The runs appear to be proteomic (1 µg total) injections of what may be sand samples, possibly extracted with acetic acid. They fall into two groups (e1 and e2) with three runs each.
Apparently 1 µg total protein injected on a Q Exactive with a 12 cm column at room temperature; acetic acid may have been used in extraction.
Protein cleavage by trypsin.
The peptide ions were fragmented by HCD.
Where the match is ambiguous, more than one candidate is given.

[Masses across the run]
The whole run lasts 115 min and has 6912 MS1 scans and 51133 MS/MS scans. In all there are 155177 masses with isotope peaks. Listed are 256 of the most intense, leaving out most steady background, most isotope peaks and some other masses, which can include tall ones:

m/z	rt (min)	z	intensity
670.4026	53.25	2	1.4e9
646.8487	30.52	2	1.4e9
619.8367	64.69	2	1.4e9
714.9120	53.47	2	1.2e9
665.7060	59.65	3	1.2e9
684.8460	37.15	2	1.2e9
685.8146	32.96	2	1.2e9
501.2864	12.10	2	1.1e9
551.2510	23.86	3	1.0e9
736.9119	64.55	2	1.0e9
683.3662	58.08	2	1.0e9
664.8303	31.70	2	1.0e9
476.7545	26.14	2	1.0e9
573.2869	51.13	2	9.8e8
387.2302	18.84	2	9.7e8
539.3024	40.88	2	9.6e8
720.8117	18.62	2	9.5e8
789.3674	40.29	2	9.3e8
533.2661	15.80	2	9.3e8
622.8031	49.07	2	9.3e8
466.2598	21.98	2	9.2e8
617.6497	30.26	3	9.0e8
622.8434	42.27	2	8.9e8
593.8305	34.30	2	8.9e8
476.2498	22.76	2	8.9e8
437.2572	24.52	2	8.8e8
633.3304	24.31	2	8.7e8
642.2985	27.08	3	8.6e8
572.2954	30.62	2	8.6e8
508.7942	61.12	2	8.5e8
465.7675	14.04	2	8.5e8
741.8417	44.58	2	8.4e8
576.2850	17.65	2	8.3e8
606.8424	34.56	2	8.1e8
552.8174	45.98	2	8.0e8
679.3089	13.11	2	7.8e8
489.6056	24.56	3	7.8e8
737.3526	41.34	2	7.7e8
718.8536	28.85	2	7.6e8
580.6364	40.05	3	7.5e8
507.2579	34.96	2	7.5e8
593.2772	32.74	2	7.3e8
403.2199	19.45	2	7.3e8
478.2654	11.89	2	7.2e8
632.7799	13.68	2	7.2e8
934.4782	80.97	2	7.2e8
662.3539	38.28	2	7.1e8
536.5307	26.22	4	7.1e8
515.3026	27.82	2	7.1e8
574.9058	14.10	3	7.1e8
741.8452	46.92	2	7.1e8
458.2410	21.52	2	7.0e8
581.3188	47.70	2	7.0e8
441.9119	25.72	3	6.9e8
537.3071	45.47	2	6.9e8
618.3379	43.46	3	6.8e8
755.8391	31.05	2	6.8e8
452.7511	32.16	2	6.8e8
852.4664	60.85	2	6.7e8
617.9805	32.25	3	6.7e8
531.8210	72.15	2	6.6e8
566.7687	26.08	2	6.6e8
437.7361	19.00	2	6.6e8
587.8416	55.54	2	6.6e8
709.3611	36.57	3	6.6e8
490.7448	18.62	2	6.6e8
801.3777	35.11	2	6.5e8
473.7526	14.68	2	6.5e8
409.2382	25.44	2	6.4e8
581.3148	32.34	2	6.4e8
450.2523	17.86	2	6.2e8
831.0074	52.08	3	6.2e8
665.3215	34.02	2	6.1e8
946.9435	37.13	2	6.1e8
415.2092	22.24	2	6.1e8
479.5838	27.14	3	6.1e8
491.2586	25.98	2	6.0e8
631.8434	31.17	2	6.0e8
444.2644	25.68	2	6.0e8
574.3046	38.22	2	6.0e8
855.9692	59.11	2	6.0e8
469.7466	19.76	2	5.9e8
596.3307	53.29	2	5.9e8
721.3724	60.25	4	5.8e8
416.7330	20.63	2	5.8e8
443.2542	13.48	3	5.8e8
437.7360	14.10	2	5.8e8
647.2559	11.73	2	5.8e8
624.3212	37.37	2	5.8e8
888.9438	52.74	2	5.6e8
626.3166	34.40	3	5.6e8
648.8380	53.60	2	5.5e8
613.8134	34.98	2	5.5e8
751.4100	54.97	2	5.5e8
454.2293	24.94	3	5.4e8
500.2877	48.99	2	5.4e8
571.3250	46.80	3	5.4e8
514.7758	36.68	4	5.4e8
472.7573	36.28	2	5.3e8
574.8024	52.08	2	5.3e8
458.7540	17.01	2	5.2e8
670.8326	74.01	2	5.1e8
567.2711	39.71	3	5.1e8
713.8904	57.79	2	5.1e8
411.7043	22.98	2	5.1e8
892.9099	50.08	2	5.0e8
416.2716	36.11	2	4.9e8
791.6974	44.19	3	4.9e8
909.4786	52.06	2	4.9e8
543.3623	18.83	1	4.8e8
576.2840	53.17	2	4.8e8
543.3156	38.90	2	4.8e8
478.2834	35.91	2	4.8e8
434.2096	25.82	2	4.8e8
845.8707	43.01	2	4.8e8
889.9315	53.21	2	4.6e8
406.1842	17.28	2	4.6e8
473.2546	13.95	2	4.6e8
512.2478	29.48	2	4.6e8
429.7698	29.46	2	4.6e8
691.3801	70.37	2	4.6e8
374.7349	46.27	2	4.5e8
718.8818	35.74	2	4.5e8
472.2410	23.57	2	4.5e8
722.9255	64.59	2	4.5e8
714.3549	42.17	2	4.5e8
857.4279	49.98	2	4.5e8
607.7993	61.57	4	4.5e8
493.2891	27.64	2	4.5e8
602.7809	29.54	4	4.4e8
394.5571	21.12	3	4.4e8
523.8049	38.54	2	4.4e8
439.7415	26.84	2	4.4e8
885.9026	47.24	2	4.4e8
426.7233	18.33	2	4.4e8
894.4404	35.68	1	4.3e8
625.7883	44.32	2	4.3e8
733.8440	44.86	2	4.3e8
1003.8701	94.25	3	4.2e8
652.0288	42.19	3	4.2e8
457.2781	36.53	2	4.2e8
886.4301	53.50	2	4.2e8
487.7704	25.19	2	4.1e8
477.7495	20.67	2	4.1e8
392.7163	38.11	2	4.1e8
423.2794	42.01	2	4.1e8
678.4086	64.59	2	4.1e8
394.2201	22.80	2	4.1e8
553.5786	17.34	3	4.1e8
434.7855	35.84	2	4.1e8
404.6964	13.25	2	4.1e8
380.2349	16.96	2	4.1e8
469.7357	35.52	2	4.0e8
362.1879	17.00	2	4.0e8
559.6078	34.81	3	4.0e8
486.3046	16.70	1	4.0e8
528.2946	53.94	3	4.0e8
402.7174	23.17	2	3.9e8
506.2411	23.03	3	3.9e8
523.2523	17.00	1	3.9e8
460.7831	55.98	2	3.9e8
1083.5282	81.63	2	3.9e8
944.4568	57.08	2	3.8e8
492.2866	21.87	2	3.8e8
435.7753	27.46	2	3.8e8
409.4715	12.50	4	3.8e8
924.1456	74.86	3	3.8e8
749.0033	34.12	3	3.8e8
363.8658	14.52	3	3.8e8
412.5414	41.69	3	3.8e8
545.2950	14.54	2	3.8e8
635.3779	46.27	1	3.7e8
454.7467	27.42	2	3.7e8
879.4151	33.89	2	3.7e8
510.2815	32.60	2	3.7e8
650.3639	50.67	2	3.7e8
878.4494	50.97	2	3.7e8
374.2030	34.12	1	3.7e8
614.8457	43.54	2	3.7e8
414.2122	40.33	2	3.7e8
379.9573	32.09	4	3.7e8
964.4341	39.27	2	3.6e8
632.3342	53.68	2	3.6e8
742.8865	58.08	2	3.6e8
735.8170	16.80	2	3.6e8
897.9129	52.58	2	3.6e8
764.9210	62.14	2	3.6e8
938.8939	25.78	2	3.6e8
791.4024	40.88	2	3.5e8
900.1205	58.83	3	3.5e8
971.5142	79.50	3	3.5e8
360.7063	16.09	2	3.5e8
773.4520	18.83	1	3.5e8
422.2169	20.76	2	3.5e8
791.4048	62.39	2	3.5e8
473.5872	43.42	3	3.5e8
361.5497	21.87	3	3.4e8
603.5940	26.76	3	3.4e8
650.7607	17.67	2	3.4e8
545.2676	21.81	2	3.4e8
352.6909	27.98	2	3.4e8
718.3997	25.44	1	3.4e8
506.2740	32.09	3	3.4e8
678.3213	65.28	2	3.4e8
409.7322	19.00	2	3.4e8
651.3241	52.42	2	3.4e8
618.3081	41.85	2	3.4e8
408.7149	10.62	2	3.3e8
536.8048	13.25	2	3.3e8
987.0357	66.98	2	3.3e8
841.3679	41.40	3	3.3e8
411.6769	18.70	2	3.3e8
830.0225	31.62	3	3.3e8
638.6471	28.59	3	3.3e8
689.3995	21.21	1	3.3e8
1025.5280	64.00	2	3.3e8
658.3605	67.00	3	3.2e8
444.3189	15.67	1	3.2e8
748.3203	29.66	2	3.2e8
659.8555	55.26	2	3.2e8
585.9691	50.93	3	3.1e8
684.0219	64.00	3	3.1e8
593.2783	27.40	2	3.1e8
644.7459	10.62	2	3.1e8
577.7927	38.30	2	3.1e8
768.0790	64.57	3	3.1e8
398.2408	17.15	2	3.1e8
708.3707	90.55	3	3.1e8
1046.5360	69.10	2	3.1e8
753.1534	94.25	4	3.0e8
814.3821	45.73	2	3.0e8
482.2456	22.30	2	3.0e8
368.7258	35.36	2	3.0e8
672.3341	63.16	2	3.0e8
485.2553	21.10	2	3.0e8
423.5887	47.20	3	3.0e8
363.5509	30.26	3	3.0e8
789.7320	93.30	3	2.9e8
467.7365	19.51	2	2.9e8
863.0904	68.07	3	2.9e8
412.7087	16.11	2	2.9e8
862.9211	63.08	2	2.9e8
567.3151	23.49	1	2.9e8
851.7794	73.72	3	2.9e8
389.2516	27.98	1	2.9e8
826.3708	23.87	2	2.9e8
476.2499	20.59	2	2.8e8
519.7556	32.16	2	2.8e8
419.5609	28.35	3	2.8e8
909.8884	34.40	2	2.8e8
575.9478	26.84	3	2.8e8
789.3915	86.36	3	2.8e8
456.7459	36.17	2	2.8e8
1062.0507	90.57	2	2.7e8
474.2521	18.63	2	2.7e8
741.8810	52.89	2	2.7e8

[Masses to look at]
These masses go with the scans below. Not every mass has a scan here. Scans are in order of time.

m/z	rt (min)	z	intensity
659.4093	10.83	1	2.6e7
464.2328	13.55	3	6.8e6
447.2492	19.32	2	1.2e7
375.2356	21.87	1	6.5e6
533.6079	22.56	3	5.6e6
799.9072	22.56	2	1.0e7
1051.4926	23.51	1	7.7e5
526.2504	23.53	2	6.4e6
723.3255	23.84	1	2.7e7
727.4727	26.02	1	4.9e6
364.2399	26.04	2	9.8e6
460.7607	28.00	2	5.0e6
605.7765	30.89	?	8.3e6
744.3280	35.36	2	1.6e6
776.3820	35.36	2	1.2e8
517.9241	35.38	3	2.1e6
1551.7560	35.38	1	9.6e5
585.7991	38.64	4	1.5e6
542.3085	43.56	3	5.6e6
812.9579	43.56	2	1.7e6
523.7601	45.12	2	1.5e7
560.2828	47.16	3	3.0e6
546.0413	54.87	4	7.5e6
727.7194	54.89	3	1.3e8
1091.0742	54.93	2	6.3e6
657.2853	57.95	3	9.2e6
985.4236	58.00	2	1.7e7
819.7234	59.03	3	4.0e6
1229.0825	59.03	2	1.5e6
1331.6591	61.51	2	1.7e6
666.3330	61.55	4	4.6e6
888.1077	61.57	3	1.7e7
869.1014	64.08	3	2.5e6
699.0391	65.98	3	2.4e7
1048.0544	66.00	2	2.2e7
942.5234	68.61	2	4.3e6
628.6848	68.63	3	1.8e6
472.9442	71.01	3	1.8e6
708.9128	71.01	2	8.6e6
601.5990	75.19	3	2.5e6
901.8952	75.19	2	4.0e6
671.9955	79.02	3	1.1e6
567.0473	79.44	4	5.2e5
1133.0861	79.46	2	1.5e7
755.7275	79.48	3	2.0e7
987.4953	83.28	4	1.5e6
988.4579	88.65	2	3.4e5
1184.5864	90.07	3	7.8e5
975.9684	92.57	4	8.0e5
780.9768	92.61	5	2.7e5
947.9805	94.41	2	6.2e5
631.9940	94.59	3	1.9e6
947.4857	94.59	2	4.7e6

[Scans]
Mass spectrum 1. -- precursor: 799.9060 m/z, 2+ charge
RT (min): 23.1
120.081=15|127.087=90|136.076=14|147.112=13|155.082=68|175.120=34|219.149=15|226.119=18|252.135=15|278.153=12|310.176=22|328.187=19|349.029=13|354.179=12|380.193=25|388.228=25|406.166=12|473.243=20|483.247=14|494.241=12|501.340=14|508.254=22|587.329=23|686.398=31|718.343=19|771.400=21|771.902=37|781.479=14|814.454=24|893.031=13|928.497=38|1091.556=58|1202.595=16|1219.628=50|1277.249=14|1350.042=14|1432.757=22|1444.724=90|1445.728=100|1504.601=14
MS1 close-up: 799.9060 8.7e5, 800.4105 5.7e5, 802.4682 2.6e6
Assigned peaks: a_2 at 127.087, immonium Y at 136.076, b_2 at 155.082, y_1 at 175.120, int(PQ) at 226.119, b_3 at 252.135, int(PQQ) at 354.179, b_4 at 380.193, y_4 at 388.228, b_5 at 508.254, y_6 at 587.329, y_7 at 686.398, y_14(2+) at 771.400, y_14(2+) iso1 at 771.902, y_8 at 814.454, y_9 at 928.497, y_10 at 1091.556, y_11-NH3 at 1202.595, y_11 at 1219.628, y_13 at 1444.724, y_13 iso1 at 1445.728
Leading candidate: GPPQQYNQVAQGGVR - confident

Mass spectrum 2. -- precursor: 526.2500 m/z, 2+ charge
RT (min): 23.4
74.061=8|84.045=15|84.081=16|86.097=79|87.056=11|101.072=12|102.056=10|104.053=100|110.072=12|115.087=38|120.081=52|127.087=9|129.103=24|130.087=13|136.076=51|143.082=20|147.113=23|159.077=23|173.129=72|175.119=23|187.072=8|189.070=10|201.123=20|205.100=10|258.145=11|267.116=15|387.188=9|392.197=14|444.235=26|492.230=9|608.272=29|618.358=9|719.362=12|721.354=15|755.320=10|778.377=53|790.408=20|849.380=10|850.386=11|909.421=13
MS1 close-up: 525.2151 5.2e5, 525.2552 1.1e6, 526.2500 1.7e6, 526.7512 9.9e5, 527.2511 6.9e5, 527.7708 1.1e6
Assigned peaks: immonium E-H2O at 84.045, immonium K-NH3 at 84.081, immonium L/I at 86.097, immonium E at 102.056, immonium M at 104.053, a_2 at 115.087, y_1-H2O at 129.103, y_1-NH3 at 130.087, b_2 at 143.082, y_1 at 147.113, int(EG-CO) at 159.077, int(LS-CO) at 173.129, int(EG) at 187.072, int(MG) at 189.070, int(LS) at 201.123, int(GLS) at 258.145, int(GLSE) at 387.188, y_4 at 392.197, y_6 at 608.272, y_7 at 721.354, y_8 at 778.377, y_9 at 909.421
Leading candidate: AAMGLSEGGMK - confident

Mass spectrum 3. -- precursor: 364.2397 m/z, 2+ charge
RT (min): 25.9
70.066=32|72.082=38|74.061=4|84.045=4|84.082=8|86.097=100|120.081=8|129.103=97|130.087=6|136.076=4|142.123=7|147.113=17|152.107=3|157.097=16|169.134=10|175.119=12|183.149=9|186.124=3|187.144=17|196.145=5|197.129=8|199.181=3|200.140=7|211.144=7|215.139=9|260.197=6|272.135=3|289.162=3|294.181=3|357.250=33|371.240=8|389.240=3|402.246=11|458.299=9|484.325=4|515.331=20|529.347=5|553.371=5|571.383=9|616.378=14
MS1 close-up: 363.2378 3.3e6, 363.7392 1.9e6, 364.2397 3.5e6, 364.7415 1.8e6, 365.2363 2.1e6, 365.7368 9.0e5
Assigned peaks: immonium P at 70.066, immonium V at 72.082, immonium T at 74.061, immonium K-NH3 at 84.082, immonium L/I at 86.097, a_2 at 129.103, y_1-NH3 at 130.087, y_1 at 147.113, b_2 at 157.097, int(PL-CO) at 183.149, int(LT-CO) at 187.144, int(LT-H2O) at 197.129, int(PL) at 211.144, int(LT) at 215.139, y_2 at 260.197, y_3 at 357.250, y_4 at 458.299, y_5-H2O at 553.371, y_5 at 571.383
Leading candidate: GVLTPLK - confident

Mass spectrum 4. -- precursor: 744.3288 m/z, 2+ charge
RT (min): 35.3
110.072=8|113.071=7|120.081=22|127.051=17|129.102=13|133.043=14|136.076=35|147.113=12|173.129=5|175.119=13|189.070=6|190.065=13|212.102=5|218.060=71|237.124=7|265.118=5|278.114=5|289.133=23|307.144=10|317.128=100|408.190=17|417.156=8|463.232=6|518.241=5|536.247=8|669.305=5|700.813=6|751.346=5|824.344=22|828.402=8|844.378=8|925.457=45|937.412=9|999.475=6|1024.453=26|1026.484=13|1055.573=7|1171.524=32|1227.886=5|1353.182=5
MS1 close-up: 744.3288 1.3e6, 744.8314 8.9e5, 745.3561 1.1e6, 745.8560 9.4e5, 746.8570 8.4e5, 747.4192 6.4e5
Assigned peaks: immonium F at 120.081, y_1-H2O at 129.102, a_1 at 133.043, y_1 at 147.113, a_2 at 190.065, b_2 at 218.060, a_3 at 289.133, y_2 at 307.144, b_3 at 317.128, y_3 at 408.190, int(C[Carbamidomethyl]QQ) at 417.156, y_4-H2O at 518.241, y_4 at 536.247, b_7 at 824.344, y_8 at 1024.453, y_9 at 1171.524
Leading candidate: C[Carbamidomethyl]GVFSIC[Carbamidomethyl]QQTC[Carbamidomethyl]K - confident

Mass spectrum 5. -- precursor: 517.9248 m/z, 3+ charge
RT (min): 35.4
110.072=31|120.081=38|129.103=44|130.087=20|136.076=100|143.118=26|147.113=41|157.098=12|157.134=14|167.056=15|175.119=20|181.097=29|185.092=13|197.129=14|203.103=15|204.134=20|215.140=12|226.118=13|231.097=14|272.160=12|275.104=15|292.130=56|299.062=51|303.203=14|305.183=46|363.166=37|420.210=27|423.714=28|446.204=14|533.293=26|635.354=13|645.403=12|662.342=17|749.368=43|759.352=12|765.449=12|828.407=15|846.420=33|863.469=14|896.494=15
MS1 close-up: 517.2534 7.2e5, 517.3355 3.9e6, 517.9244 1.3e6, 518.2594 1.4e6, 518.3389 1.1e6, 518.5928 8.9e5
Assigned peaks: y_1-H2O at 129.103, y_1-NH3 at 130.087, immonium Y at 136.076, y_1 at 147.113, int(PS-CO) at 157.098, int(PS) at 185.092, int(LT-H2O) at 197.129, int(TE-CO) at 203.103, y_2 at 204.134, int(LT) at 215.140, int(TE) at 231.097, b_2-NH3 at 275.104, b_2 at 292.130, y_3 at 305.183, b_3 at 363.166, y_4 at 420.210, y_8(2+) at 423.714, y_5 at 533.293, y_6 at 662.342, y_7 at 749.368, y_8-H2O at 828.407, y_8 at 846.420
Leading candidate: YQALTEPSELDTGK - confident

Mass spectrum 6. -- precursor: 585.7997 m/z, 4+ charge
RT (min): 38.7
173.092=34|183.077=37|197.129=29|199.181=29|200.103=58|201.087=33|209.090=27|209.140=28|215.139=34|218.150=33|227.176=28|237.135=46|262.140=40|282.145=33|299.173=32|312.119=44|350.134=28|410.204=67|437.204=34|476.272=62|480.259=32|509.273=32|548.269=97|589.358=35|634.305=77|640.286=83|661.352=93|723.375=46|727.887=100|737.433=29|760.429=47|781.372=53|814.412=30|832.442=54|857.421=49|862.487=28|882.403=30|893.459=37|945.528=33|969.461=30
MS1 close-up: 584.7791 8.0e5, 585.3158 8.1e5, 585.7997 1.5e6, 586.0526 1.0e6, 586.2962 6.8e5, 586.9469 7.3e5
Assigned peaks: a_2 at 173.092, b_2-H2O at 183.077, b_2 at 201.087, b_3-H2O at 312.119, y_13(2+) at 727.887, y_7 at 737.433, y_16(2+) at 857.421
Leading candidate: EAELLASGDPQHAHFSGPLHVK - tentative

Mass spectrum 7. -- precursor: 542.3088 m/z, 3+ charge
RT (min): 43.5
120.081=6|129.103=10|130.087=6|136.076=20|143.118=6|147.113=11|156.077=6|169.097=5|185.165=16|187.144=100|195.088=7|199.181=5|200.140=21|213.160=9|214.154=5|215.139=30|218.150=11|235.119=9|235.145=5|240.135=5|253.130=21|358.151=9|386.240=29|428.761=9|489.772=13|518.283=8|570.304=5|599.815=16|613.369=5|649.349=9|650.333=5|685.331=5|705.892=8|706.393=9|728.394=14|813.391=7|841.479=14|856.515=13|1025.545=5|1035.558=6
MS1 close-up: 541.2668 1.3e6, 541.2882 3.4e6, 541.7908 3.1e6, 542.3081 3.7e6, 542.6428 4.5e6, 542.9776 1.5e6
Assigned peaks: y_1-H2O at 129.103, y_1-NH3 at 130.087, immonium Y at 136.076, y_1 at 147.113, int(PA) at 169.097, int(LV-CO) at 185.165, a_2 at 187.144, int(GH) at 195.088, y_2-H2O at 200.140, int(LV) at 213.160, b_2 at 215.139, y_2 at 218.150, int(PAA) at 240.135, int(YGH) at 358.151, y_4 at 386.240, y_9(2+) at 489.772, y_10(2+) at 518.283, y_11(2+) at 599.815, y_6 at 613.369, y_12(2+) at 649.349, y_13(2+) at 705.892, y_13(2+) iso1 at 706.393, y_7 at 728.394, y_8 at 841.479, y_10 at 1035.558
Leading candidate: TLLVYGHLDVQPAAK - confident

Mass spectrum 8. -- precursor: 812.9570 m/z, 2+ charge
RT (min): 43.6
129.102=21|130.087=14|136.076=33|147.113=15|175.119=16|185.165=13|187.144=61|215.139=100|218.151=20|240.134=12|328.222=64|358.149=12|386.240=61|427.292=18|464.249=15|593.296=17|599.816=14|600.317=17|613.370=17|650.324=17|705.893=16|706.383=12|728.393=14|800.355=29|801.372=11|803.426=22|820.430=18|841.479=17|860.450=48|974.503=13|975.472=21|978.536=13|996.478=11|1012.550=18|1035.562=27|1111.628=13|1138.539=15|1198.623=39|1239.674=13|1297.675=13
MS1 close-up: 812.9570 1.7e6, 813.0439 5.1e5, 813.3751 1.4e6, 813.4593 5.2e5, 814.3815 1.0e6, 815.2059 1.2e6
Same neutral mass as scan 7, at another charge and at about the same time. Recurring here: that scan's y_2, y_4, y_6, y_7, y_8, y_10, y_11(2+) and y_13(2+).
Assigned peaks: y_1-H2O at 129.102, y_1-NH3 at 130.087, immonium Y at 136.076, y_1 at 147.113, a_2 at 187.144, b_2 at 215.139, y_2 at 218.151, int(PAA) at 240.134, b_3 at 328.222, int(YGH) at 358.149, y_4 at 386.240, b_4 at 427.292, y_11(2+) at 599.816, y_11(2+) iso1 at 600.317, y_6 at 613.370, y_13(2+) at 705.893, y_7 at 728.393, y_8 at 841.479, y_9 at 978.536, b_9 at 1012.550, y_10 at 1035.562, b_10 at 1111.628, y_11 at 1198.623, b_11 at 1239.674, y_12 at 1297.675
Leading candidate: TLLVYGHLDVQPAAK - confident

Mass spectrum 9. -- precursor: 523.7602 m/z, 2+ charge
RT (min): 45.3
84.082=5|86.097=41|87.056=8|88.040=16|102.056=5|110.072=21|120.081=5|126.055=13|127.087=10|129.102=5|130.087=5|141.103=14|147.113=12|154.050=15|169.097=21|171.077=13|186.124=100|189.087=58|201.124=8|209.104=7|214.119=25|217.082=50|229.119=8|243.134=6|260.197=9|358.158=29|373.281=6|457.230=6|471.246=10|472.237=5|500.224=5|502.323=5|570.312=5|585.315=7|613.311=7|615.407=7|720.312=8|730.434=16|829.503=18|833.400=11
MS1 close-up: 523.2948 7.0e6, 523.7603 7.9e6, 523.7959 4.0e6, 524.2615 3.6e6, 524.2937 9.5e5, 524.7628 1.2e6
Assigned peaks: immonium L/I at 86.097, a_1 at 87.056, immonium H at 110.072, immonium F at 120.081, a_2 at 186.124, b_2 at 214.119, y_3 at 358.158, int(TNFH) at 500.224, y_6 at 720.312, y_7 at 833.400
Leading candidate: NVLTNFHAM - tentative

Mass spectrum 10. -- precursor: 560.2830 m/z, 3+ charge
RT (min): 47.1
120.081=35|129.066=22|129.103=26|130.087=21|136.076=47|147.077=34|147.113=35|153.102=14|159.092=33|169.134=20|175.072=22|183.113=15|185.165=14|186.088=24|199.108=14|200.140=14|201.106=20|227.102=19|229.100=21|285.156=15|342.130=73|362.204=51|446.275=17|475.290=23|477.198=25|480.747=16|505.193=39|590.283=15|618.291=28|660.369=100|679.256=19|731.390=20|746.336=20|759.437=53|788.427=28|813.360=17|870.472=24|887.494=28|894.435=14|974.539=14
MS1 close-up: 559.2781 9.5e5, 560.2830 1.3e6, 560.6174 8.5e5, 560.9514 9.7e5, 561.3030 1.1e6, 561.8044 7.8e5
Assigned peaks: y_1-H2O at 129.103, y_1-NH3 at 130.087, immonium Y at 136.076, a_2 at 147.077, y_1 at 147.113, b_2 at 175.072, int(GQ) at 186.088, int(PE-CO) at 199.108, int(PE) at 227.102, int(QVG) at 285.156, int(PED) at 342.130, y_3 at 362.204, y_4 at 475.290, int(PEDY) at 505.193, y_6 at 660.369, b_6 at 679.256, int(PEDYLQ) at 746.336, y_7 at 759.437, y_8-NH3 at 870.472, y_8 at 887.494
Leading candidate: SSPEDYLQVGQISQK - confident

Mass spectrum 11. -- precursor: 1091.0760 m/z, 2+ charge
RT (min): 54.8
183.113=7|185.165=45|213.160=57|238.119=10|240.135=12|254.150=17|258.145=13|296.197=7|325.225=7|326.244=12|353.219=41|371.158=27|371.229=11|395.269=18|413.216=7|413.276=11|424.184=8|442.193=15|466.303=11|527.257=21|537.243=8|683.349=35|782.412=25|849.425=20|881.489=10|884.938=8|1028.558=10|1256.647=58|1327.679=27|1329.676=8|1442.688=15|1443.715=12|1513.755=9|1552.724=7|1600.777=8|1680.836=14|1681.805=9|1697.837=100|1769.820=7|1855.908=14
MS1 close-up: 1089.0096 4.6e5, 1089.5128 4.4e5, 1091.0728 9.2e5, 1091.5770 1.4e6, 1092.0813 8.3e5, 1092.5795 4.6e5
Assigned peaks: a_2 at 185.165, b_2 at 213.160, y_2-H2O at 258.145, b_3 at 326.244, int(PSAD) at 371.158, b_4-H2O at 395.269, y_3 at 413.216, b_4 at 413.276, int(PSADA) at 442.193, b_5-H2O at 466.303, y_4 at 527.257, y_6 at 683.349, y_7 at 782.412, y_16(2+) at 849.425, y_8 at 881.489, y_17(2+) at 884.938, y_9 at 1028.558, y_11 at 1256.647, y_12 at 1327.679, y_14 at 1513.755, y_15 at 1600.777, y_16 at 1697.837, y_18 at 1855.908
Leading candidate: VIISAPSADAPMFVVGVNHEK - confident

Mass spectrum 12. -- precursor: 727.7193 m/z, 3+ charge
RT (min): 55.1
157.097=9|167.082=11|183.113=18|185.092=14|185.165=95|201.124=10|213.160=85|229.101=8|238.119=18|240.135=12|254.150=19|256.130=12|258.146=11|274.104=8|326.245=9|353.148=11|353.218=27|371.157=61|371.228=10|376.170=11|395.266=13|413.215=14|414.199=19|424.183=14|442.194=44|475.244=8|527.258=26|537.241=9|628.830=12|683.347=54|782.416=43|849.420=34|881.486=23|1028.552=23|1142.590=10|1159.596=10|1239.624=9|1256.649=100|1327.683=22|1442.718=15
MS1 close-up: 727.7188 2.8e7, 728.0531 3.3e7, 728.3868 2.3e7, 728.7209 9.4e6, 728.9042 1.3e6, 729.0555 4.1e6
Same neutral mass as scan 11, in a different charge state and at about the same time. The peaks in common include scan 11's y_4, y_6, y_7, y_8, y_9, y_11, y_12 and y_16(2+).
Assigned peaks: int(VG) at 157.097, int(PS-H2O) at 167.082, int(IS-H2O) at 183.113, int(PS) at 185.092, a_2 at 185.165, int(IS) at 201.124, b_2 at 213.160, int(PM) at 229.101, int(SAP-H2O) at 238.119, int(SAP) at 256.130, y_2-H2O at 258.146, int(SAD) at 274.104, b_3 at 326.245, int(PSAD) at 371.157, int(PMF) at 376.170, b_4-H2O at 395.266, y_3 at 413.215, int(PSADA) at 442.194, y_4 at 527.258, y_11(2+) at 628.830, y_6 at 683.347, y_7 at 782.416, y_16(2+) at 849.420, y_8 at 881.486, y_9 at 1028.552, y_10 at 1159.596, y_11-NH3 at 1239.624, y_11 at 1256.649, y_12 at 1327.683, y_13 at 1442.718
Leading candidate: VIISAPSADAPMFVVGVNHEK - confident

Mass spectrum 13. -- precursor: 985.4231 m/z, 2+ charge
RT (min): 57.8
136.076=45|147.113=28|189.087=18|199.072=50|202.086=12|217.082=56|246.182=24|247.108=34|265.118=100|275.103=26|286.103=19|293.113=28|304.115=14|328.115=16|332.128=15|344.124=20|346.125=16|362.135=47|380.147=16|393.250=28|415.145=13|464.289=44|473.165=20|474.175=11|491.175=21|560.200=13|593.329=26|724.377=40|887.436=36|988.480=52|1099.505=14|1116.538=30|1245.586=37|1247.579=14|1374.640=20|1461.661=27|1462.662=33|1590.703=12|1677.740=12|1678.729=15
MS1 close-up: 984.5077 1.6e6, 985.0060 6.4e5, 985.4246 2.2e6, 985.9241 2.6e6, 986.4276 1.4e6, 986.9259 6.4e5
Assigned peaks: immonium Y at 136.076, y_1 at 147.113, int(SE-CO) at 189.087, int(SE-H2O) at 199.072, int(SE) at 217.082, y_2 at 246.182, a_2 at 265.118, b_2-H2O at 275.103, int(SES-H2O) at 286.103, b_2 at 293.113, int(SES) at 304.115, int(ESE-H2O) at 328.115, int(MEA) at 332.128, int(ESE) at 346.125, b_3-H2O at 362.135, b_3 at 380.147, y_3 at 393.250, y_4 at 464.289, b_4-H2O at 491.175, y_5 at 593.329, y_6 at 724.377, y_7 at 887.436, y_8 at 988.480, y_9-NH3 at 1099.505, y_9 at 1116.538, y_10 at 1245.586, y_11 at 1374.640, y_12 at 1461.661, y_12 iso1 at 1462.662, y_13 at 1590.703, y_14 at 1677.740, y_14 iso1 at 1678.729
Leading candidate: EYSESEEQTYMEAFVK - confident

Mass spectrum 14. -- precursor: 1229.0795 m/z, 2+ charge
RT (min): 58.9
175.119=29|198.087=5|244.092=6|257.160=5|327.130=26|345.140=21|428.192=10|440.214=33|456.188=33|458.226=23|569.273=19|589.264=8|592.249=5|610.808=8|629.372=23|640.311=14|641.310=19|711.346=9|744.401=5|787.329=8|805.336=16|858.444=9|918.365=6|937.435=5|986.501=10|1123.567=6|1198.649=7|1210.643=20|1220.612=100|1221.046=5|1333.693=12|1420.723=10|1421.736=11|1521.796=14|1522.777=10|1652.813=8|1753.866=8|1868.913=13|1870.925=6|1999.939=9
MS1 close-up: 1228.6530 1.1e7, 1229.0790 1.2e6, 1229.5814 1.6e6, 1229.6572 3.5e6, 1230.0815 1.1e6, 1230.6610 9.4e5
Assigned peaks: y_1 at 175.119, b_3 at 244.092, b_4-H2O at 327.130, b_4 at 345.140, b_5-H2O at 440.214, b_5 at 458.226, b_6 at 589.264, int(PHQND) at 592.249, y_5 at 629.372, y_6 at 744.401, b_8-H2O at 787.329, b_8 at 805.336, y_7 at 858.444, b_9-H2O at 918.365, y_8 at 986.501, y_9 at 1123.567, y_10 at 1220.612, y_11 at 1333.693, y_12 at 1420.723, y_12 iso1 at 1421.736, y_13 at 1521.796, y_14 at 1652.813, y_15 at 1753.866, y_16 at 1868.913, y_17 at 1999.939
Leading candidate: [Acetyl]-SGGTIMDTMTSLPHQNDQNVIR - confident

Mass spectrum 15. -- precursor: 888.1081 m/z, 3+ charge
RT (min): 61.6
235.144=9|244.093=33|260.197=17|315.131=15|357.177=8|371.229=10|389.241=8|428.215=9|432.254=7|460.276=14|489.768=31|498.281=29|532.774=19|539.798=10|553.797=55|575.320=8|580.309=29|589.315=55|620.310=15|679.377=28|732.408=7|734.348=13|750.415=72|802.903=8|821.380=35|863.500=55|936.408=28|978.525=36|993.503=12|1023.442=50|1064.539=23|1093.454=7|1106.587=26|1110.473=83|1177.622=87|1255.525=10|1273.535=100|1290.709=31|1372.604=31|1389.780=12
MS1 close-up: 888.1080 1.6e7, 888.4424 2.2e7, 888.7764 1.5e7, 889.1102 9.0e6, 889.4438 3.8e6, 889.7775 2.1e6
Assigned peaks: int(DQ) at 244.093, y_2 at 260.197, int(DQA) at 315.131, int(IDQ) at 357.177, y_3-H2O at 371.229, y_3 at 389.241, int(AIDQ) at 428.215, b_8(2+) at 432.254, y_4 at 460.276, b_9(2+) at 489.768, b_10(2+) at 553.797, b_5 at 580.309, b_11(2+) at 589.315, y_5 at 620.310, b_6 at 679.377, b_7-H2O at 732.408, y_6 at 734.348, b_7 at 750.415, y_7 at 821.380, b_8 at 863.500, y_8 at 936.408, b_9 at 978.525, y_9 at 1023.442, y_10-NH3 at 1093.454, b_10 at 1106.587, y_10 at 1110.473, b_11 at 1177.622, y_11-H2O at 1255.525, y_11 at 1273.535, b_12 at 1290.709, y_12 at 1372.604, b_13 at 1389.780
Leading candidate: LTLHDVAIDQALVYSSDSNC[Carbamidomethyl]AELK - confident

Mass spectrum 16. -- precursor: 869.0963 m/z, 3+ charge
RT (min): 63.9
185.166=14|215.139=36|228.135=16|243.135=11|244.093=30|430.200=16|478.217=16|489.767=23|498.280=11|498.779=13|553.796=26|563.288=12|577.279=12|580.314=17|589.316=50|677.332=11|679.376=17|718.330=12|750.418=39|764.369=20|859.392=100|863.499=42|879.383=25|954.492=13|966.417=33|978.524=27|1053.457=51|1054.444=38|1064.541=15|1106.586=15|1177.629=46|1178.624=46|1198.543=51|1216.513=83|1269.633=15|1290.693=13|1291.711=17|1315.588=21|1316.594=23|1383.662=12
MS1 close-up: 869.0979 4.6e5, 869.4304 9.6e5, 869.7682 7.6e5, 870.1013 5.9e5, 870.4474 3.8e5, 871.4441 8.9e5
Against scan 15, this peptide measures about 57.04 Da lighter. Recurring here: scan 15's b_8, b_9, b_9(2+), b_10, b_10(2+), b_11, b_11(2+) and b_12. Moved by the same mass: that scan's y_5 to 563.288, y_8 to 879.383, y_9 to 966.417, y_10 to 1053.457, y_11 to 1216.513.
Assigned peaks: b_2 at 215.139, int(EL) at 243.135, int(DQ) at 244.093, b_9(2+) at 489.767, b_10(2+) at 553.796, y_5 at 563.288, b_5 at 580.314, b_11(2+) at 589.316, y_6 at 677.332, b_6 at 679.376, b_7 at 750.418, y_7 at 764.369, b_8 at 863.499, y_8 at 879.383, y_9 at 966.417, b_9 at 978.524, y_10 at 1053.457, b_10 at 1106.586, b_11 at 1177.629, b_11 iso1 at 1178.624, y_11 at 1216.513, b_12 at 1290.693, y_12 at 1315.588, y_12 iso1 at 1316.594
Leading candidate: LTLHDVAIDQALVYSSDSNCAELK - confident

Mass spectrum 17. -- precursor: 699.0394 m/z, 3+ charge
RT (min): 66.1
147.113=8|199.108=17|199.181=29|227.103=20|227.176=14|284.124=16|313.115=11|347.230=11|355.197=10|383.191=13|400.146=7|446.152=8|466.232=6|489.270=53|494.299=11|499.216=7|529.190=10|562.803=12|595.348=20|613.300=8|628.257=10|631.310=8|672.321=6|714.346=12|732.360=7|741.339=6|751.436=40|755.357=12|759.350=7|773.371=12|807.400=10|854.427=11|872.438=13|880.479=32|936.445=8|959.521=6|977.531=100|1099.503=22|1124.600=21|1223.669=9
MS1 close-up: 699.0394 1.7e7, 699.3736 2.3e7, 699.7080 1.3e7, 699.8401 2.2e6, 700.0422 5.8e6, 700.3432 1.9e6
Assigned peaks: y_1 at 147.113, int(PE-CO) at 199.108, a_2 at 199.181, int(PE) at 227.103, b_2 at 227.176, int(PEG) at 284.124, y_3 at 347.230, int(PEGV) at 383.191, int(ESND) at 446.152, y_9(2+) at 489.270, y_4 at 494.299, y_10(2+) at 562.803, y_5 at 595.348, int(PEGVTF) at 631.310, b_6 at 672.321, y_7 at 751.436, b_7-H2O at 755.357, b_7 at 773.371, b_8-H2O at 854.427, b_8 at 872.438, y_8 at 880.479, y_9-H2O at 959.521, y_9 at 977.531, y_10 at 1124.600, y_11 at 1223.669
Leading candidate: LIESNDTVVFPEGVTFTVK - confident

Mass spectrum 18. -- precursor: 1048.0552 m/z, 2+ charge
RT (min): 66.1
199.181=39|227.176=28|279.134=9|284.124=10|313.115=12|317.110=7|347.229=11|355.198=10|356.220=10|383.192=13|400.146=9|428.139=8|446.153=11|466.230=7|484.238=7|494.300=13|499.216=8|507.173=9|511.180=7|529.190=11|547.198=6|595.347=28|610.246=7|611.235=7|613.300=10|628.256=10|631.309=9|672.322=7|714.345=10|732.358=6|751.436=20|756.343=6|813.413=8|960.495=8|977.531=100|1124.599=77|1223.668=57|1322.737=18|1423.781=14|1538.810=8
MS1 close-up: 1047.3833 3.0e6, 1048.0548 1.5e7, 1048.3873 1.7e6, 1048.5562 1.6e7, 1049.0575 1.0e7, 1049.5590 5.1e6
The same neutral mass as scan 17, in a different charge state and at about the same time. Shared peaks include scan 17's b_6, y_3, y_4, y_5, y_7, y_9, y_10 and y_11.
Assigned peaks: a_2 at 199.181, b_2 at 227.176, int(PEG) at 284.124, int(SND) at 317.110, y_3 at 347.229, b_3 at 356.220, int(PEGV) at 383.192, int(ESND) at 446.153, int(PEGVT) at 484.238, y_4 at 494.300, y_5 at 595.347, int(PEGVTF) at 631.309, b_6 at 672.322, y_7 at 751.436, b_7-NH3 at 756.343, y_9 at 977.531, y_10 at 1124.599, y_11 at 1223.668, y_12 at 1322.737, y_13 at 1423.781, y_14 at 1538.810
Leading candidate: LIESNDTVVFPEGVTFTVK - confident

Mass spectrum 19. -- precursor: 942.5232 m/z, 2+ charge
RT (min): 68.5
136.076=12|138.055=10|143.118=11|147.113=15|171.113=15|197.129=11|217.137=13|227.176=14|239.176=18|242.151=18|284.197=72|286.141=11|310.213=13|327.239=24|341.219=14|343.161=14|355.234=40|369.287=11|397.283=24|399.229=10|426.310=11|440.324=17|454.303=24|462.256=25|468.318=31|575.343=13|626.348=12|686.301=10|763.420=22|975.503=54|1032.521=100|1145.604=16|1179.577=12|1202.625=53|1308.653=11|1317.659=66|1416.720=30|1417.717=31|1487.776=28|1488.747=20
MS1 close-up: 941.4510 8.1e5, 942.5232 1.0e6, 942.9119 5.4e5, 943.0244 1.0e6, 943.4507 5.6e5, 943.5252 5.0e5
Assigned peaks: a_2 at 143.118, y_1 at 147.113, b_2 at 171.113, int(LI) at 227.176, b_3 at 284.197, int(AVD) at 286.141, int(AVDG) at 343.161, a_4 at 369.287, b_4 at 397.283, a_5 at 440.324, y_4 at 462.256, b_5 at 468.318, y_5 at 575.343, y_7 at 763.420, y_9 at 975.503, y_10 at 1032.521, y_11 at 1145.604, y_12 at 1202.625, y_13 at 1317.659, y_14 at 1416.720, y_14 iso1 at 1417.717, y_15 at 1487.776
Leading candidate: GLILAVDGLGPDSTIDSIK - confident

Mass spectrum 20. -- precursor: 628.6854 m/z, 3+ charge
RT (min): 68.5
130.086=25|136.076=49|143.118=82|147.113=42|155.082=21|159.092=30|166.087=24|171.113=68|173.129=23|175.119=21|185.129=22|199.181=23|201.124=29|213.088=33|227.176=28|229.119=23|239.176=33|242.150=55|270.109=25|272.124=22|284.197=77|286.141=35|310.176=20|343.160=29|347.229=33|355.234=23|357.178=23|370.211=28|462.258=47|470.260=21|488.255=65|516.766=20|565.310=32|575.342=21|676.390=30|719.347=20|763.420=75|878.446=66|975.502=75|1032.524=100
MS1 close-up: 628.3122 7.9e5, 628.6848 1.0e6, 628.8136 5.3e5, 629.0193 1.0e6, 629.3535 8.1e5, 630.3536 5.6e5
The same neutral mass as scan 19, at another charge and at about the same time. The peaks in common include scan 19's b_2, b_3, y_1, y_4, y_5, y_7, y_9 and y_10.
Assigned peaks: y_1-NH3 at 130.086, a_2 at 143.118, y_1 at 147.113, int(GP) at 155.082, b_2 at 171.113, int(SI-CO) at 173.129, int(LA) at 185.129, int(LI-CO) at 199.181, int(SI) at 201.124, int(PD) at 213.088, int(LI) at 227.176, int(ID) at 229.119, int(GPD) at 270.109, int(VDG) at 272.124, b_3 at 284.197, int(AVD) at 286.141, int(AVDG) at 343.160, y_3 at 347.229, y_4 at 462.258, y_9(2+) at 488.255, y_10(2+) at 516.766, y_5 at 575.342, y_6 at 676.390, y_7 at 763.420, y_8 at 878.446, y_9 at 975.502, y_10 at 1032.524
Leading candidate: GLILAVDGLGPDSTIDSIK - confident

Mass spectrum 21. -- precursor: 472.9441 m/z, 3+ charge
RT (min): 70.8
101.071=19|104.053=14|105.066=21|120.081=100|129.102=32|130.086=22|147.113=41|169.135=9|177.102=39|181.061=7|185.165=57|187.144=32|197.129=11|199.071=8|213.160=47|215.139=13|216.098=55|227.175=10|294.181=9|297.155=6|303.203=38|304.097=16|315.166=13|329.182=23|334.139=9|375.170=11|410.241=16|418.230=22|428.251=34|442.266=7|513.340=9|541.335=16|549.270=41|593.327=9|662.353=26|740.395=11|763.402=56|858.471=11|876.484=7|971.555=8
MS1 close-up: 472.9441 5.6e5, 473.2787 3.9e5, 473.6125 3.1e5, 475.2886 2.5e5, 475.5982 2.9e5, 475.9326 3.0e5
Assigned peaks: immonium Q at 101.071, immonium M at 104.053, y_1-H2O at 129.102, y_1-NH3 at 130.086, y_1 at 147.113, a_2 at 185.165, int(LT-CO) at 187.144, int(LT-H2O) at 197.129, b_2 at 213.160, int(LT) at 215.139, int(SQ) at 216.098, int(LL) at 227.175, int(VSQ-H2O) at 297.155, y_3 at 303.203, int(MDG) at 304.097, int(VSQ) at 315.166, int(SQL) at 329.182, b_4-H2O at 410.241, y_4 at 418.230, b_4 at 428.251, int(SQLL) at 442.266, a_5 at 513.340, b_5 at 541.335, y_5 at 549.270, y_6 at 662.353, y_7 at 763.402, y_8-H2O at 858.471, y_8 at 876.484, y_9-H2O at 971.555
Leading candidate: IVSQLLTLMDGVK - confident

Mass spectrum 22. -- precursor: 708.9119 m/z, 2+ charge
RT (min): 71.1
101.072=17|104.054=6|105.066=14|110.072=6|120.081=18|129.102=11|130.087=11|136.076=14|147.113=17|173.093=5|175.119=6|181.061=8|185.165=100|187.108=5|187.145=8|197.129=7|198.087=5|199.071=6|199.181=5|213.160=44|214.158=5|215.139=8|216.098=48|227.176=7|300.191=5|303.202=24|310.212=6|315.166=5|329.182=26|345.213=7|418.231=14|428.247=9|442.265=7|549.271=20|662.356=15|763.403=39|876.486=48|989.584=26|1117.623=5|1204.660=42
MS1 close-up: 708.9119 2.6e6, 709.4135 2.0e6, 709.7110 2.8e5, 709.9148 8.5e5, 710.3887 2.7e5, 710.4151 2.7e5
Same neutral mass as scan 21, at another charge and at about the same time. The peaks in common include scan 21's b_4, y_1, y_3, y_4, y_5, y_6, y_7 and y_8.
Assigned peaks: immonium Q at 101.072, immonium M at 104.054, y_1-H2O at 129.102, y_1-NH3 at 130.087, y_1 at 147.113, a_2 at 185.165, int(VS) at 187.108, int(LT-CO) at 187.145, int(LT-H2O) at 197.129, int(SQ-H2O) at 198.087, int(LL-CO) at 199.181, b_2 at 213.160, int(LT) at 215.139, int(SQ) at 216.098, int(LL) at 227.176, b_3 at 300.191, y_3 at 303.202, int(VSQ) at 315.166, int(SQL) at 329.182, y_4 at 418.231, b_4 at 428.247, int(SQLL) at 442.265, y_5 at 549.271, y_6 at 662.356, y_7 at 763.403, y_8 at 876.486, y_10 at 1117.623, y_11 at 1204.660
Leading candidate: IVSQLLTLMDGVK - confident

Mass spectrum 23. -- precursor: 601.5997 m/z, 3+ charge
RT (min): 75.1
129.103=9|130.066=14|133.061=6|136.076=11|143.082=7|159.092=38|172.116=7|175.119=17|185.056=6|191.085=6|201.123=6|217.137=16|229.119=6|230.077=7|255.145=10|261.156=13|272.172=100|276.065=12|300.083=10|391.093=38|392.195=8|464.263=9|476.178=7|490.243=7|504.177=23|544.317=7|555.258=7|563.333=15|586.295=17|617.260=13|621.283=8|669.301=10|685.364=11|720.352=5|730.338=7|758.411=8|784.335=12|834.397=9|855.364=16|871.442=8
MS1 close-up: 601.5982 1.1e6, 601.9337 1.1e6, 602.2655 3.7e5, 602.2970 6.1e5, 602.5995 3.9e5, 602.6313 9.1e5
Assigned peaks: y_1-H2O at 129.103, immonium Y at 136.076, y_2 at 261.156, b_2 at 276.065, b_3 at 391.093, y_3 at 392.195, a_4 at 476.178, b_4 at 504.177, y_4 at 555.258, b_5 at 617.260, y_5 at 669.301, b_6 at 730.338, y_6 at 784.335, y_7 at 855.364
Leading candidate: DC[Carbamidomethyl]DILLSMADNYMNK - confident

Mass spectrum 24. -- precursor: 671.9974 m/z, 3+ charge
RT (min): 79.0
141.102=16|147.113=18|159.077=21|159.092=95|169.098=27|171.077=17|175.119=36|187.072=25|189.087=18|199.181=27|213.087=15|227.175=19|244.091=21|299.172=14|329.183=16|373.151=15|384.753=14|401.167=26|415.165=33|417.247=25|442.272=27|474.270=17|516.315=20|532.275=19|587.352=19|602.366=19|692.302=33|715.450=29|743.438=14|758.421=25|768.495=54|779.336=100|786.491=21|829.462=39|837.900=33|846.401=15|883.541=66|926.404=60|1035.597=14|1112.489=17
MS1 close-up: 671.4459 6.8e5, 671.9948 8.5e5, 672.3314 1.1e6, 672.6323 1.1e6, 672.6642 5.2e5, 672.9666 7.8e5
Assigned peaks: y_1 at 147.113, a_2 at 159.077, immonium W at 159.092, b_2 at 187.072, b_3 at 244.091, int(LAN) at 299.172, int(DPAM) at 415.165, y_4 at 516.315, y_6 at 758.421, y_7 at 829.462
Leading candidate: GEGLDPAMDWLANQLQQK - fairly confident

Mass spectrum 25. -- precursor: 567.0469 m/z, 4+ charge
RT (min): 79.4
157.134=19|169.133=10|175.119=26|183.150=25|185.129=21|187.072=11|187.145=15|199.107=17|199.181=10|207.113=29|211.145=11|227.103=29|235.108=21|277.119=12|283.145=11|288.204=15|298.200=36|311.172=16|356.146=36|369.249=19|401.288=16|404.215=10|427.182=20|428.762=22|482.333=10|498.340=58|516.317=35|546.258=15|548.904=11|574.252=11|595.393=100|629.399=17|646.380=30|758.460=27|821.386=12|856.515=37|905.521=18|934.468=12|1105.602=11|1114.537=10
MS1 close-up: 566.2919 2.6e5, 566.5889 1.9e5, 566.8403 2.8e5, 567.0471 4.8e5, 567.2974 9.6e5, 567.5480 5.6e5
Assigned peaks: y_1 at 175.119, int(IP-CO) at 183.150, int(GE) at 187.072, int(PE-CO) at 199.107, a_2 at 207.113, int(IP) at 211.145, int(PE) at 227.103, b_2 at 235.108, int(EF) at 277.119, y_2 at 288.204, y_5(2+) at 298.200, int(PEE) at 356.146, y_3 at 401.288, int(PEEA) at 427.182, y_4 at 498.340, int(PEEAF) at 574.252, y_5 at 595.393, y_6 at 758.460, b_8 at 821.386, y_7 at 905.521, b_9 at 934.468, y_9 at 1105.602
Leading candidate: AYVGEFPGIPEEAFYPPIIR - confident
Another precursor seems to contribute: ALIAIITNPVNSTVPIASEVLK [z=4] - b_2 at 185.129, b_4 at 369.249, b_5 at 482.333, y_6 at 646.380, y_8 at 856.515

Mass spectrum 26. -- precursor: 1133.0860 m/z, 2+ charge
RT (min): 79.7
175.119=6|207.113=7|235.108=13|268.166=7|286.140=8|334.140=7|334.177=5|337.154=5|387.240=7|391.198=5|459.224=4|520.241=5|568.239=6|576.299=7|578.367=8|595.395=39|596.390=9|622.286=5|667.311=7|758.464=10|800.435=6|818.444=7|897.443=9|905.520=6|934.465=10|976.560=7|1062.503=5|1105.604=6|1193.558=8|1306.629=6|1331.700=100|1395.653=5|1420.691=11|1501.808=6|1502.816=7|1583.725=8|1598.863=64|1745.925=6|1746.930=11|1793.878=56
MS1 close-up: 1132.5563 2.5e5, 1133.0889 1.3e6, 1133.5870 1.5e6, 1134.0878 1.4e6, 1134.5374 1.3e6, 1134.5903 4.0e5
Same neutral mass as scan 25, in a different charge state and at about the same time. The peaks in common include scan 25's b_2, b_9, y_1, y_5, y_6, y_7 and y_9.
Assigned peaks: y_1 at 175.119, a_2 at 207.113, b_2 at 235.108, int(PGI) at 268.166, int(VGE) at 286.140, int(GEF) at 334.140, b_3 at 334.177, b_4 at 391.198, b_5 at 520.241, y_5-NH3 at 578.367, y_5 at 595.395, b_6 at 667.311, y_6 at 758.464, y_7 at 905.520, b_9 at 934.465, y_8 at 976.560, y_9 at 1105.604, y_11 at 1331.700, y_13 at 1501.808, y_13 iso1 at 1502.816, y_14 at 1598.863, y_15 at 1745.925, y_15 iso1 at 1746.930
Leading candidate: AYVGEFPGIPEEAFYPPIIR - confident

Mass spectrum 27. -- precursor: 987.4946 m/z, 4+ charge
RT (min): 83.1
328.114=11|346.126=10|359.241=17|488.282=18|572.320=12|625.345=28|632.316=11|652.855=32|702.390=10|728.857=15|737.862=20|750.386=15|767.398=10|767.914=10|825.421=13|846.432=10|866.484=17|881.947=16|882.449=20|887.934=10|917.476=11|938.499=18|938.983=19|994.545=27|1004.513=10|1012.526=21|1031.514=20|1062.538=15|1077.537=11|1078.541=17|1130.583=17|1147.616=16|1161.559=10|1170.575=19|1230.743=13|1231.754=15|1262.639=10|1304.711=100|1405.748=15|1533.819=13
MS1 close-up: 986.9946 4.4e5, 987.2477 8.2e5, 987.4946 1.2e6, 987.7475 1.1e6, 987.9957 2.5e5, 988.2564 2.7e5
Assigned peaks: int(DET-H2O) at 328.114, int(DET) at 346.126, y_3 at 359.241, y_4 at 488.282, y_5 at 625.345, y_11(2+) at 652.855, b_13-H2O(2+) at 737.862, b_6 at 750.386, b_7-NH3 at 846.432, y_7 at 866.484, y_15(2+) at 881.947, y_15(2+) iso1 at 882.449, b_16-NH3(2+) at 887.934, b_8-NH3 at 917.476, y_16(2+) at 938.499, y_8 at 994.545, b_9-NH3 at 1031.514, y_18(2+) at 1077.537, b_10-NH3 at 1130.583, b_10 at 1147.616, y_20-H2O(2+) at 1161.559, y_20(2+) at 1170.575, b_11 at 1262.639, y_11 at 1304.711, y_12 at 1405.748, y_13 at 1533.819
Leading candidate: QELIEHIANVDETLGEMFLNDQTPNVQQIHEAIR at M+2 - fairly confident

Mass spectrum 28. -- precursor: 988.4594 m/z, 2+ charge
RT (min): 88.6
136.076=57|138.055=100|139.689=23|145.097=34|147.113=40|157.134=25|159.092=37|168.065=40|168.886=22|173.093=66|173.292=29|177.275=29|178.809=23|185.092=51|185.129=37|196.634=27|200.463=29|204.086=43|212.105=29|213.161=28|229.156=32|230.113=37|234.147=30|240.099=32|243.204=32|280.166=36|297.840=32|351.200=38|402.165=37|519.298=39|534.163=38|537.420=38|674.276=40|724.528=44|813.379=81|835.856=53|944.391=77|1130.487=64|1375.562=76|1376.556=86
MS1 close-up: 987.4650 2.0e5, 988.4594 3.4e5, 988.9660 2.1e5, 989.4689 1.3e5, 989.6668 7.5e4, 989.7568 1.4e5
Assigned peaks: a_2 at 145.097, y_1 at 147.113, immonium W at 159.092, b_2 at 173.093, y_2 at 234.147, y_9 at 1130.487, y_11 at 1375.562, y_11 iso1 at 1376.556
Leading candidate: TALTTIMNWMTFTDDSK - fairly confident

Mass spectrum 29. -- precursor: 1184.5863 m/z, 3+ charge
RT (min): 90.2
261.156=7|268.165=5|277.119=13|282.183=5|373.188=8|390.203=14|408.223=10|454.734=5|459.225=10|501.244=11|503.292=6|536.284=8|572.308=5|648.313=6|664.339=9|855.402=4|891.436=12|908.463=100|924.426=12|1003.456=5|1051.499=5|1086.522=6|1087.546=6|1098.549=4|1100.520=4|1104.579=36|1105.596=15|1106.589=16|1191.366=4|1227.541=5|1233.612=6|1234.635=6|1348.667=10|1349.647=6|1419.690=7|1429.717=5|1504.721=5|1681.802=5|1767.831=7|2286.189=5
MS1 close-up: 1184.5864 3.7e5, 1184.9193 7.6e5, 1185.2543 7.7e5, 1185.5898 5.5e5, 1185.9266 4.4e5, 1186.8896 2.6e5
Assigned peaks: y_2 at 261.156, int(GPL) at 268.165, b_2 at 277.119, int(PLA) at 282.183, int(PFQ) at 373.188, b_3 at 390.203, y_3 at 408.223, y_7(2+) at 454.734, int(PFQQ) at 501.244, b_4 at 503.292, y_4 at 536.284, b_5-H2O at 572.308, int(PFQQF) at 648.313, y_5 at 664.339, y_7-NH3 at 891.436, y_7 at 908.463, b_10-NH3 at 1087.546, b_10 at 1104.579, y_10 at 1233.612, y_11 at 1348.667, y_12 at 1419.690, b_13-NH3 at 1429.717, y_16 at 1767.831
Leading candidate: FELLSLADNTVGWGPLASSSSADEPVPFQQFNK - fairly confident

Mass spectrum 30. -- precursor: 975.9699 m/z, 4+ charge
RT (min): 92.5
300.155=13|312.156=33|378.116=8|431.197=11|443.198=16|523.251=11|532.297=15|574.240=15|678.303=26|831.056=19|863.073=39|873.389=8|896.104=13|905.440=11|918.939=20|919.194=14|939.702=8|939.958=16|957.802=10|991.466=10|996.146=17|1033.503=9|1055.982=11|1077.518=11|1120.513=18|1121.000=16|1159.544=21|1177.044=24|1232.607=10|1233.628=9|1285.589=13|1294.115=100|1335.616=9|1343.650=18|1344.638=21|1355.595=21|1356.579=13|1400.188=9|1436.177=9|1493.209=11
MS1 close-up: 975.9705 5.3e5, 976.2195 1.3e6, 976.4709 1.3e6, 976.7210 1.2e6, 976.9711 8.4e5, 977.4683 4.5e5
Assigned peaks: int(IDA) at 300.155, int(PVD) at 312.156, int(DMM) at 378.116, int(MIDA) at 431.197, int(PVDM) at 443.198, b_6-H2O at 523.251, y_4 at 532.297, int(PVDMM) at 574.240, y_12(2+) at 678.303, y_23(3+) at 863.073, y_24(3+) at 896.104, y_16(2+) at 905.440, y_18(2+) at 991.466, y_28(3+) at 1033.503, y_19(2+) at 1055.982, y_20(2+) at 1120.513, y_21(2+) at 1177.044, y_23-NH3(2+) at 1285.589, y_23(2+) at 1294.115, y_24(2+) at 1343.650, y_12 at 1355.595, y_25(2+) at 1400.188, y_27(2+) at 1493.209
Leading candidate: AGTPVDMMIDAIVPHLEEGDIIIDGGNSEYTDSNRR - fairly confident

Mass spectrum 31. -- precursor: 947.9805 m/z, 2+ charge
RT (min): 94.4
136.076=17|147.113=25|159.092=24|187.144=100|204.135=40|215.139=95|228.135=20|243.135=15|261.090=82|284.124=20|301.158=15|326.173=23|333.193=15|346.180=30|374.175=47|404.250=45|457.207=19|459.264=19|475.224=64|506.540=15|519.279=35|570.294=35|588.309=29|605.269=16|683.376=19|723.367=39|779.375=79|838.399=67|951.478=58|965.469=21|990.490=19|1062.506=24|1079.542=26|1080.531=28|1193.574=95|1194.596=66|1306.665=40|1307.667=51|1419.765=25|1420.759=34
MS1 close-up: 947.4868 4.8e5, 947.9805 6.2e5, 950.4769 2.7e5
Assigned peaks: y_1 at 147.113, a_2 at 187.144, y_2 at 204.135, b_2 at 215.139, int(LN) at 228.135, int(EL) at 243.135, int(ME) at 261.090, b_3 at 346.180, int(LME) at 374.175, y_4 at 404.250, b_4-H2O at 457.207, b_4 at 475.224, y_5 at 519.279, b_5-H2O at 570.294, b_5 at 588.309, b_6-H2O at 683.376, y_7 at 723.367, y_8 at 838.399, y_9 at 951.478, y_10-NH3 at 1062.506, y_10 at 1079.542, y_11 at 1193.574, y_12 at 1306.665, y_12 iso1 at 1307.667, y_13 at 1419.765, y_13 iso1 at 1420.759
Leading candidate: TLMELLNQLDGFDSLGK at M+1 - fairly confident; else TLMELLN[Deamidated]QLDGFDSLGK - doubtful

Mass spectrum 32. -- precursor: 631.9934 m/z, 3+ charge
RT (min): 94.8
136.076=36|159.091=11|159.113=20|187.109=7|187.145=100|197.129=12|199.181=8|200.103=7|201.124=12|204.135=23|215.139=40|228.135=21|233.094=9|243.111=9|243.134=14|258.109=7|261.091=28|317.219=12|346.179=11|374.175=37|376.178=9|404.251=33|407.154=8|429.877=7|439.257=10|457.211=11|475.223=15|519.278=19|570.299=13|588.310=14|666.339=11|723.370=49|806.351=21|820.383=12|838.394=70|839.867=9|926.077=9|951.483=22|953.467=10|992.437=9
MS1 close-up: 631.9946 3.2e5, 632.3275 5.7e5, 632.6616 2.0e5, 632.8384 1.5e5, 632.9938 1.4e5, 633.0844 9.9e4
Assigned peaks: y_3(2+) at 159.113, y_2-NH3 at 187.109, a_2 at 187.145, b_2-H2O at 197.129, int(SL) at 201.124, y_2 at 204.135, b_2 at 215.139, int(LN) at 228.135, int(ME-CO) at 233.094, int(NQ) at 243.111, int(EL) at 243.134, int(ME) at 261.091, y_3 at 317.219, b_3 at 346.179, int(LME) at 374.175, y_4 at 404.251, int(GFDS) at 407.154, b_4-H2O at 457.211, b_4 at 475.223, y_5 at 519.278, b_5-H2O at 570.299, b_5 at 588.310, y_6 at 666.339, y_7 at 723.370, y_8-H2O at 820.383, y_8 at 838.394, y_9 at 951.483
Leading candidate: TLMELLNQLDGFDSLGK - confident

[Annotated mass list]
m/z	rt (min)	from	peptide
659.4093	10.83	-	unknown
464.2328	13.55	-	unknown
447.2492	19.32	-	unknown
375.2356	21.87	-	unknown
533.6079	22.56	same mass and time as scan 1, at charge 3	GPPQQYNQVAQGGVR
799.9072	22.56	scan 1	GPPQQYNQVAQGGVR
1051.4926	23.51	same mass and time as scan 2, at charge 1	AAMGLSEGGMK
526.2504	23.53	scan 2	AAMGLSEGGMK
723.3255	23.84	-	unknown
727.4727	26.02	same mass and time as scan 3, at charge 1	GVLTPLK
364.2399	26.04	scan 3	GVLTPLK
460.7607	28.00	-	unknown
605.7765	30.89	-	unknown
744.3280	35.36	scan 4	C[Carbamidomethyl]GVFSIC[Carbamidomethyl]QQTC[Carbamidomethyl]K
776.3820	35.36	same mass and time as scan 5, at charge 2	YQALTEPSELDTGK
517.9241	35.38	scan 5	YQALTEPSELDTGK
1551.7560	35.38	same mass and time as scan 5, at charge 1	YQALTEPSELDTGK
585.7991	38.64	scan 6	EAELLASGDPQHAHFSGPLHVK (uncertain)
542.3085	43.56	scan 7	TLLVYGHLDVQPAAK
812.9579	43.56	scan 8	TLLVYGHLDVQPAAK
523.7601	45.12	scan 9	NVLTNFHAM (only a guess)
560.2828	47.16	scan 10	SSPEDYLQVGQISQK
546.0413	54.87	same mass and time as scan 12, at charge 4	VIISAPSADAPMFVVGVNHEK
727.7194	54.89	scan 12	VIISAPSADAPMFVVGVNHEK
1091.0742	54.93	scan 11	VIISAPSADAPMFVVGVNHEK
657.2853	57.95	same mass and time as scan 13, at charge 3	EYSESEEQTYMEAFVK
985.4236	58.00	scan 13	EYSESEEQTYMEAFVK
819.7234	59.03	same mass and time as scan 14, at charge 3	[Acetyl]-SGGTIMDTMTSLPHQNDQNVIR
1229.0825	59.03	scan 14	[Acetyl]-SGGTIMDTMTSLPHQNDQNVIR
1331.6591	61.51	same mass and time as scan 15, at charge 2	LTLHDVAIDQALVYSSDSNC[Carbamidomethyl]AELK
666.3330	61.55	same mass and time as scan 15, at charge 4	LTLHDVAIDQALVYSSDSNC[Carbamidomethyl]AELK
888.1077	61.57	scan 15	LTLHDVAIDQALVYSSDSNC[Carbamidomethyl]AELK
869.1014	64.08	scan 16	LTLHDVAIDQALVYSSDSNCAELK
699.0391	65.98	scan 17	LIESNDTVVFPEGVTFTVK
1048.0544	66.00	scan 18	LIESNDTVVFPEGVTFTVK
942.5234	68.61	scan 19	GLILAVDGLGPDSTIDSIK
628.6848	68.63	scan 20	GLILAVDGLGPDSTIDSIK
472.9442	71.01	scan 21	IVSQLLTLMDGVK
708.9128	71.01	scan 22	IVSQLLTLMDGVK
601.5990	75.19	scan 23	DC[Carbamidomethyl]DILLSMADNYMNK
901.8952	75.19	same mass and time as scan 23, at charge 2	DC[Carbamidomethyl]DILLSMADNYMNK
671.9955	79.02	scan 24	GEGLDPAMDWLANQLQQK
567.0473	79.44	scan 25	AYVGEFPGIPEEAFYPPIIR
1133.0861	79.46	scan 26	AYVGEFPGIPEEAFYPPIIR
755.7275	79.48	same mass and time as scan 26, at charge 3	AYVGEFPGIPEEAFYPPIIR
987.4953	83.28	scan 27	QELIEHIANVDETLGEMFLNDQTPNVQQIHEAIR at M+2
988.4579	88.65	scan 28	TALTTIMNWMTFTDDSK
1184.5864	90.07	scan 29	FELLSLADNTVGWGPLASSSSADEPVPFQQFNK
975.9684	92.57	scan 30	AGTPVDMMIDAIVPHLEEGDIIIDGGNSEYTDSNRR
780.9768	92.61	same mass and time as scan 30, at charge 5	AGTPVDMMIDAIVPHLEEGDIIIDGGNSEYTDSNRR
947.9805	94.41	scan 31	TLMELLNQLDGFDSLGK at M+1 (modification uncertain)
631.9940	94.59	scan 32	TLMELLNQLDGFDSLGK
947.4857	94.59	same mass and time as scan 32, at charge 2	TLMELLNQLDGFDSLGK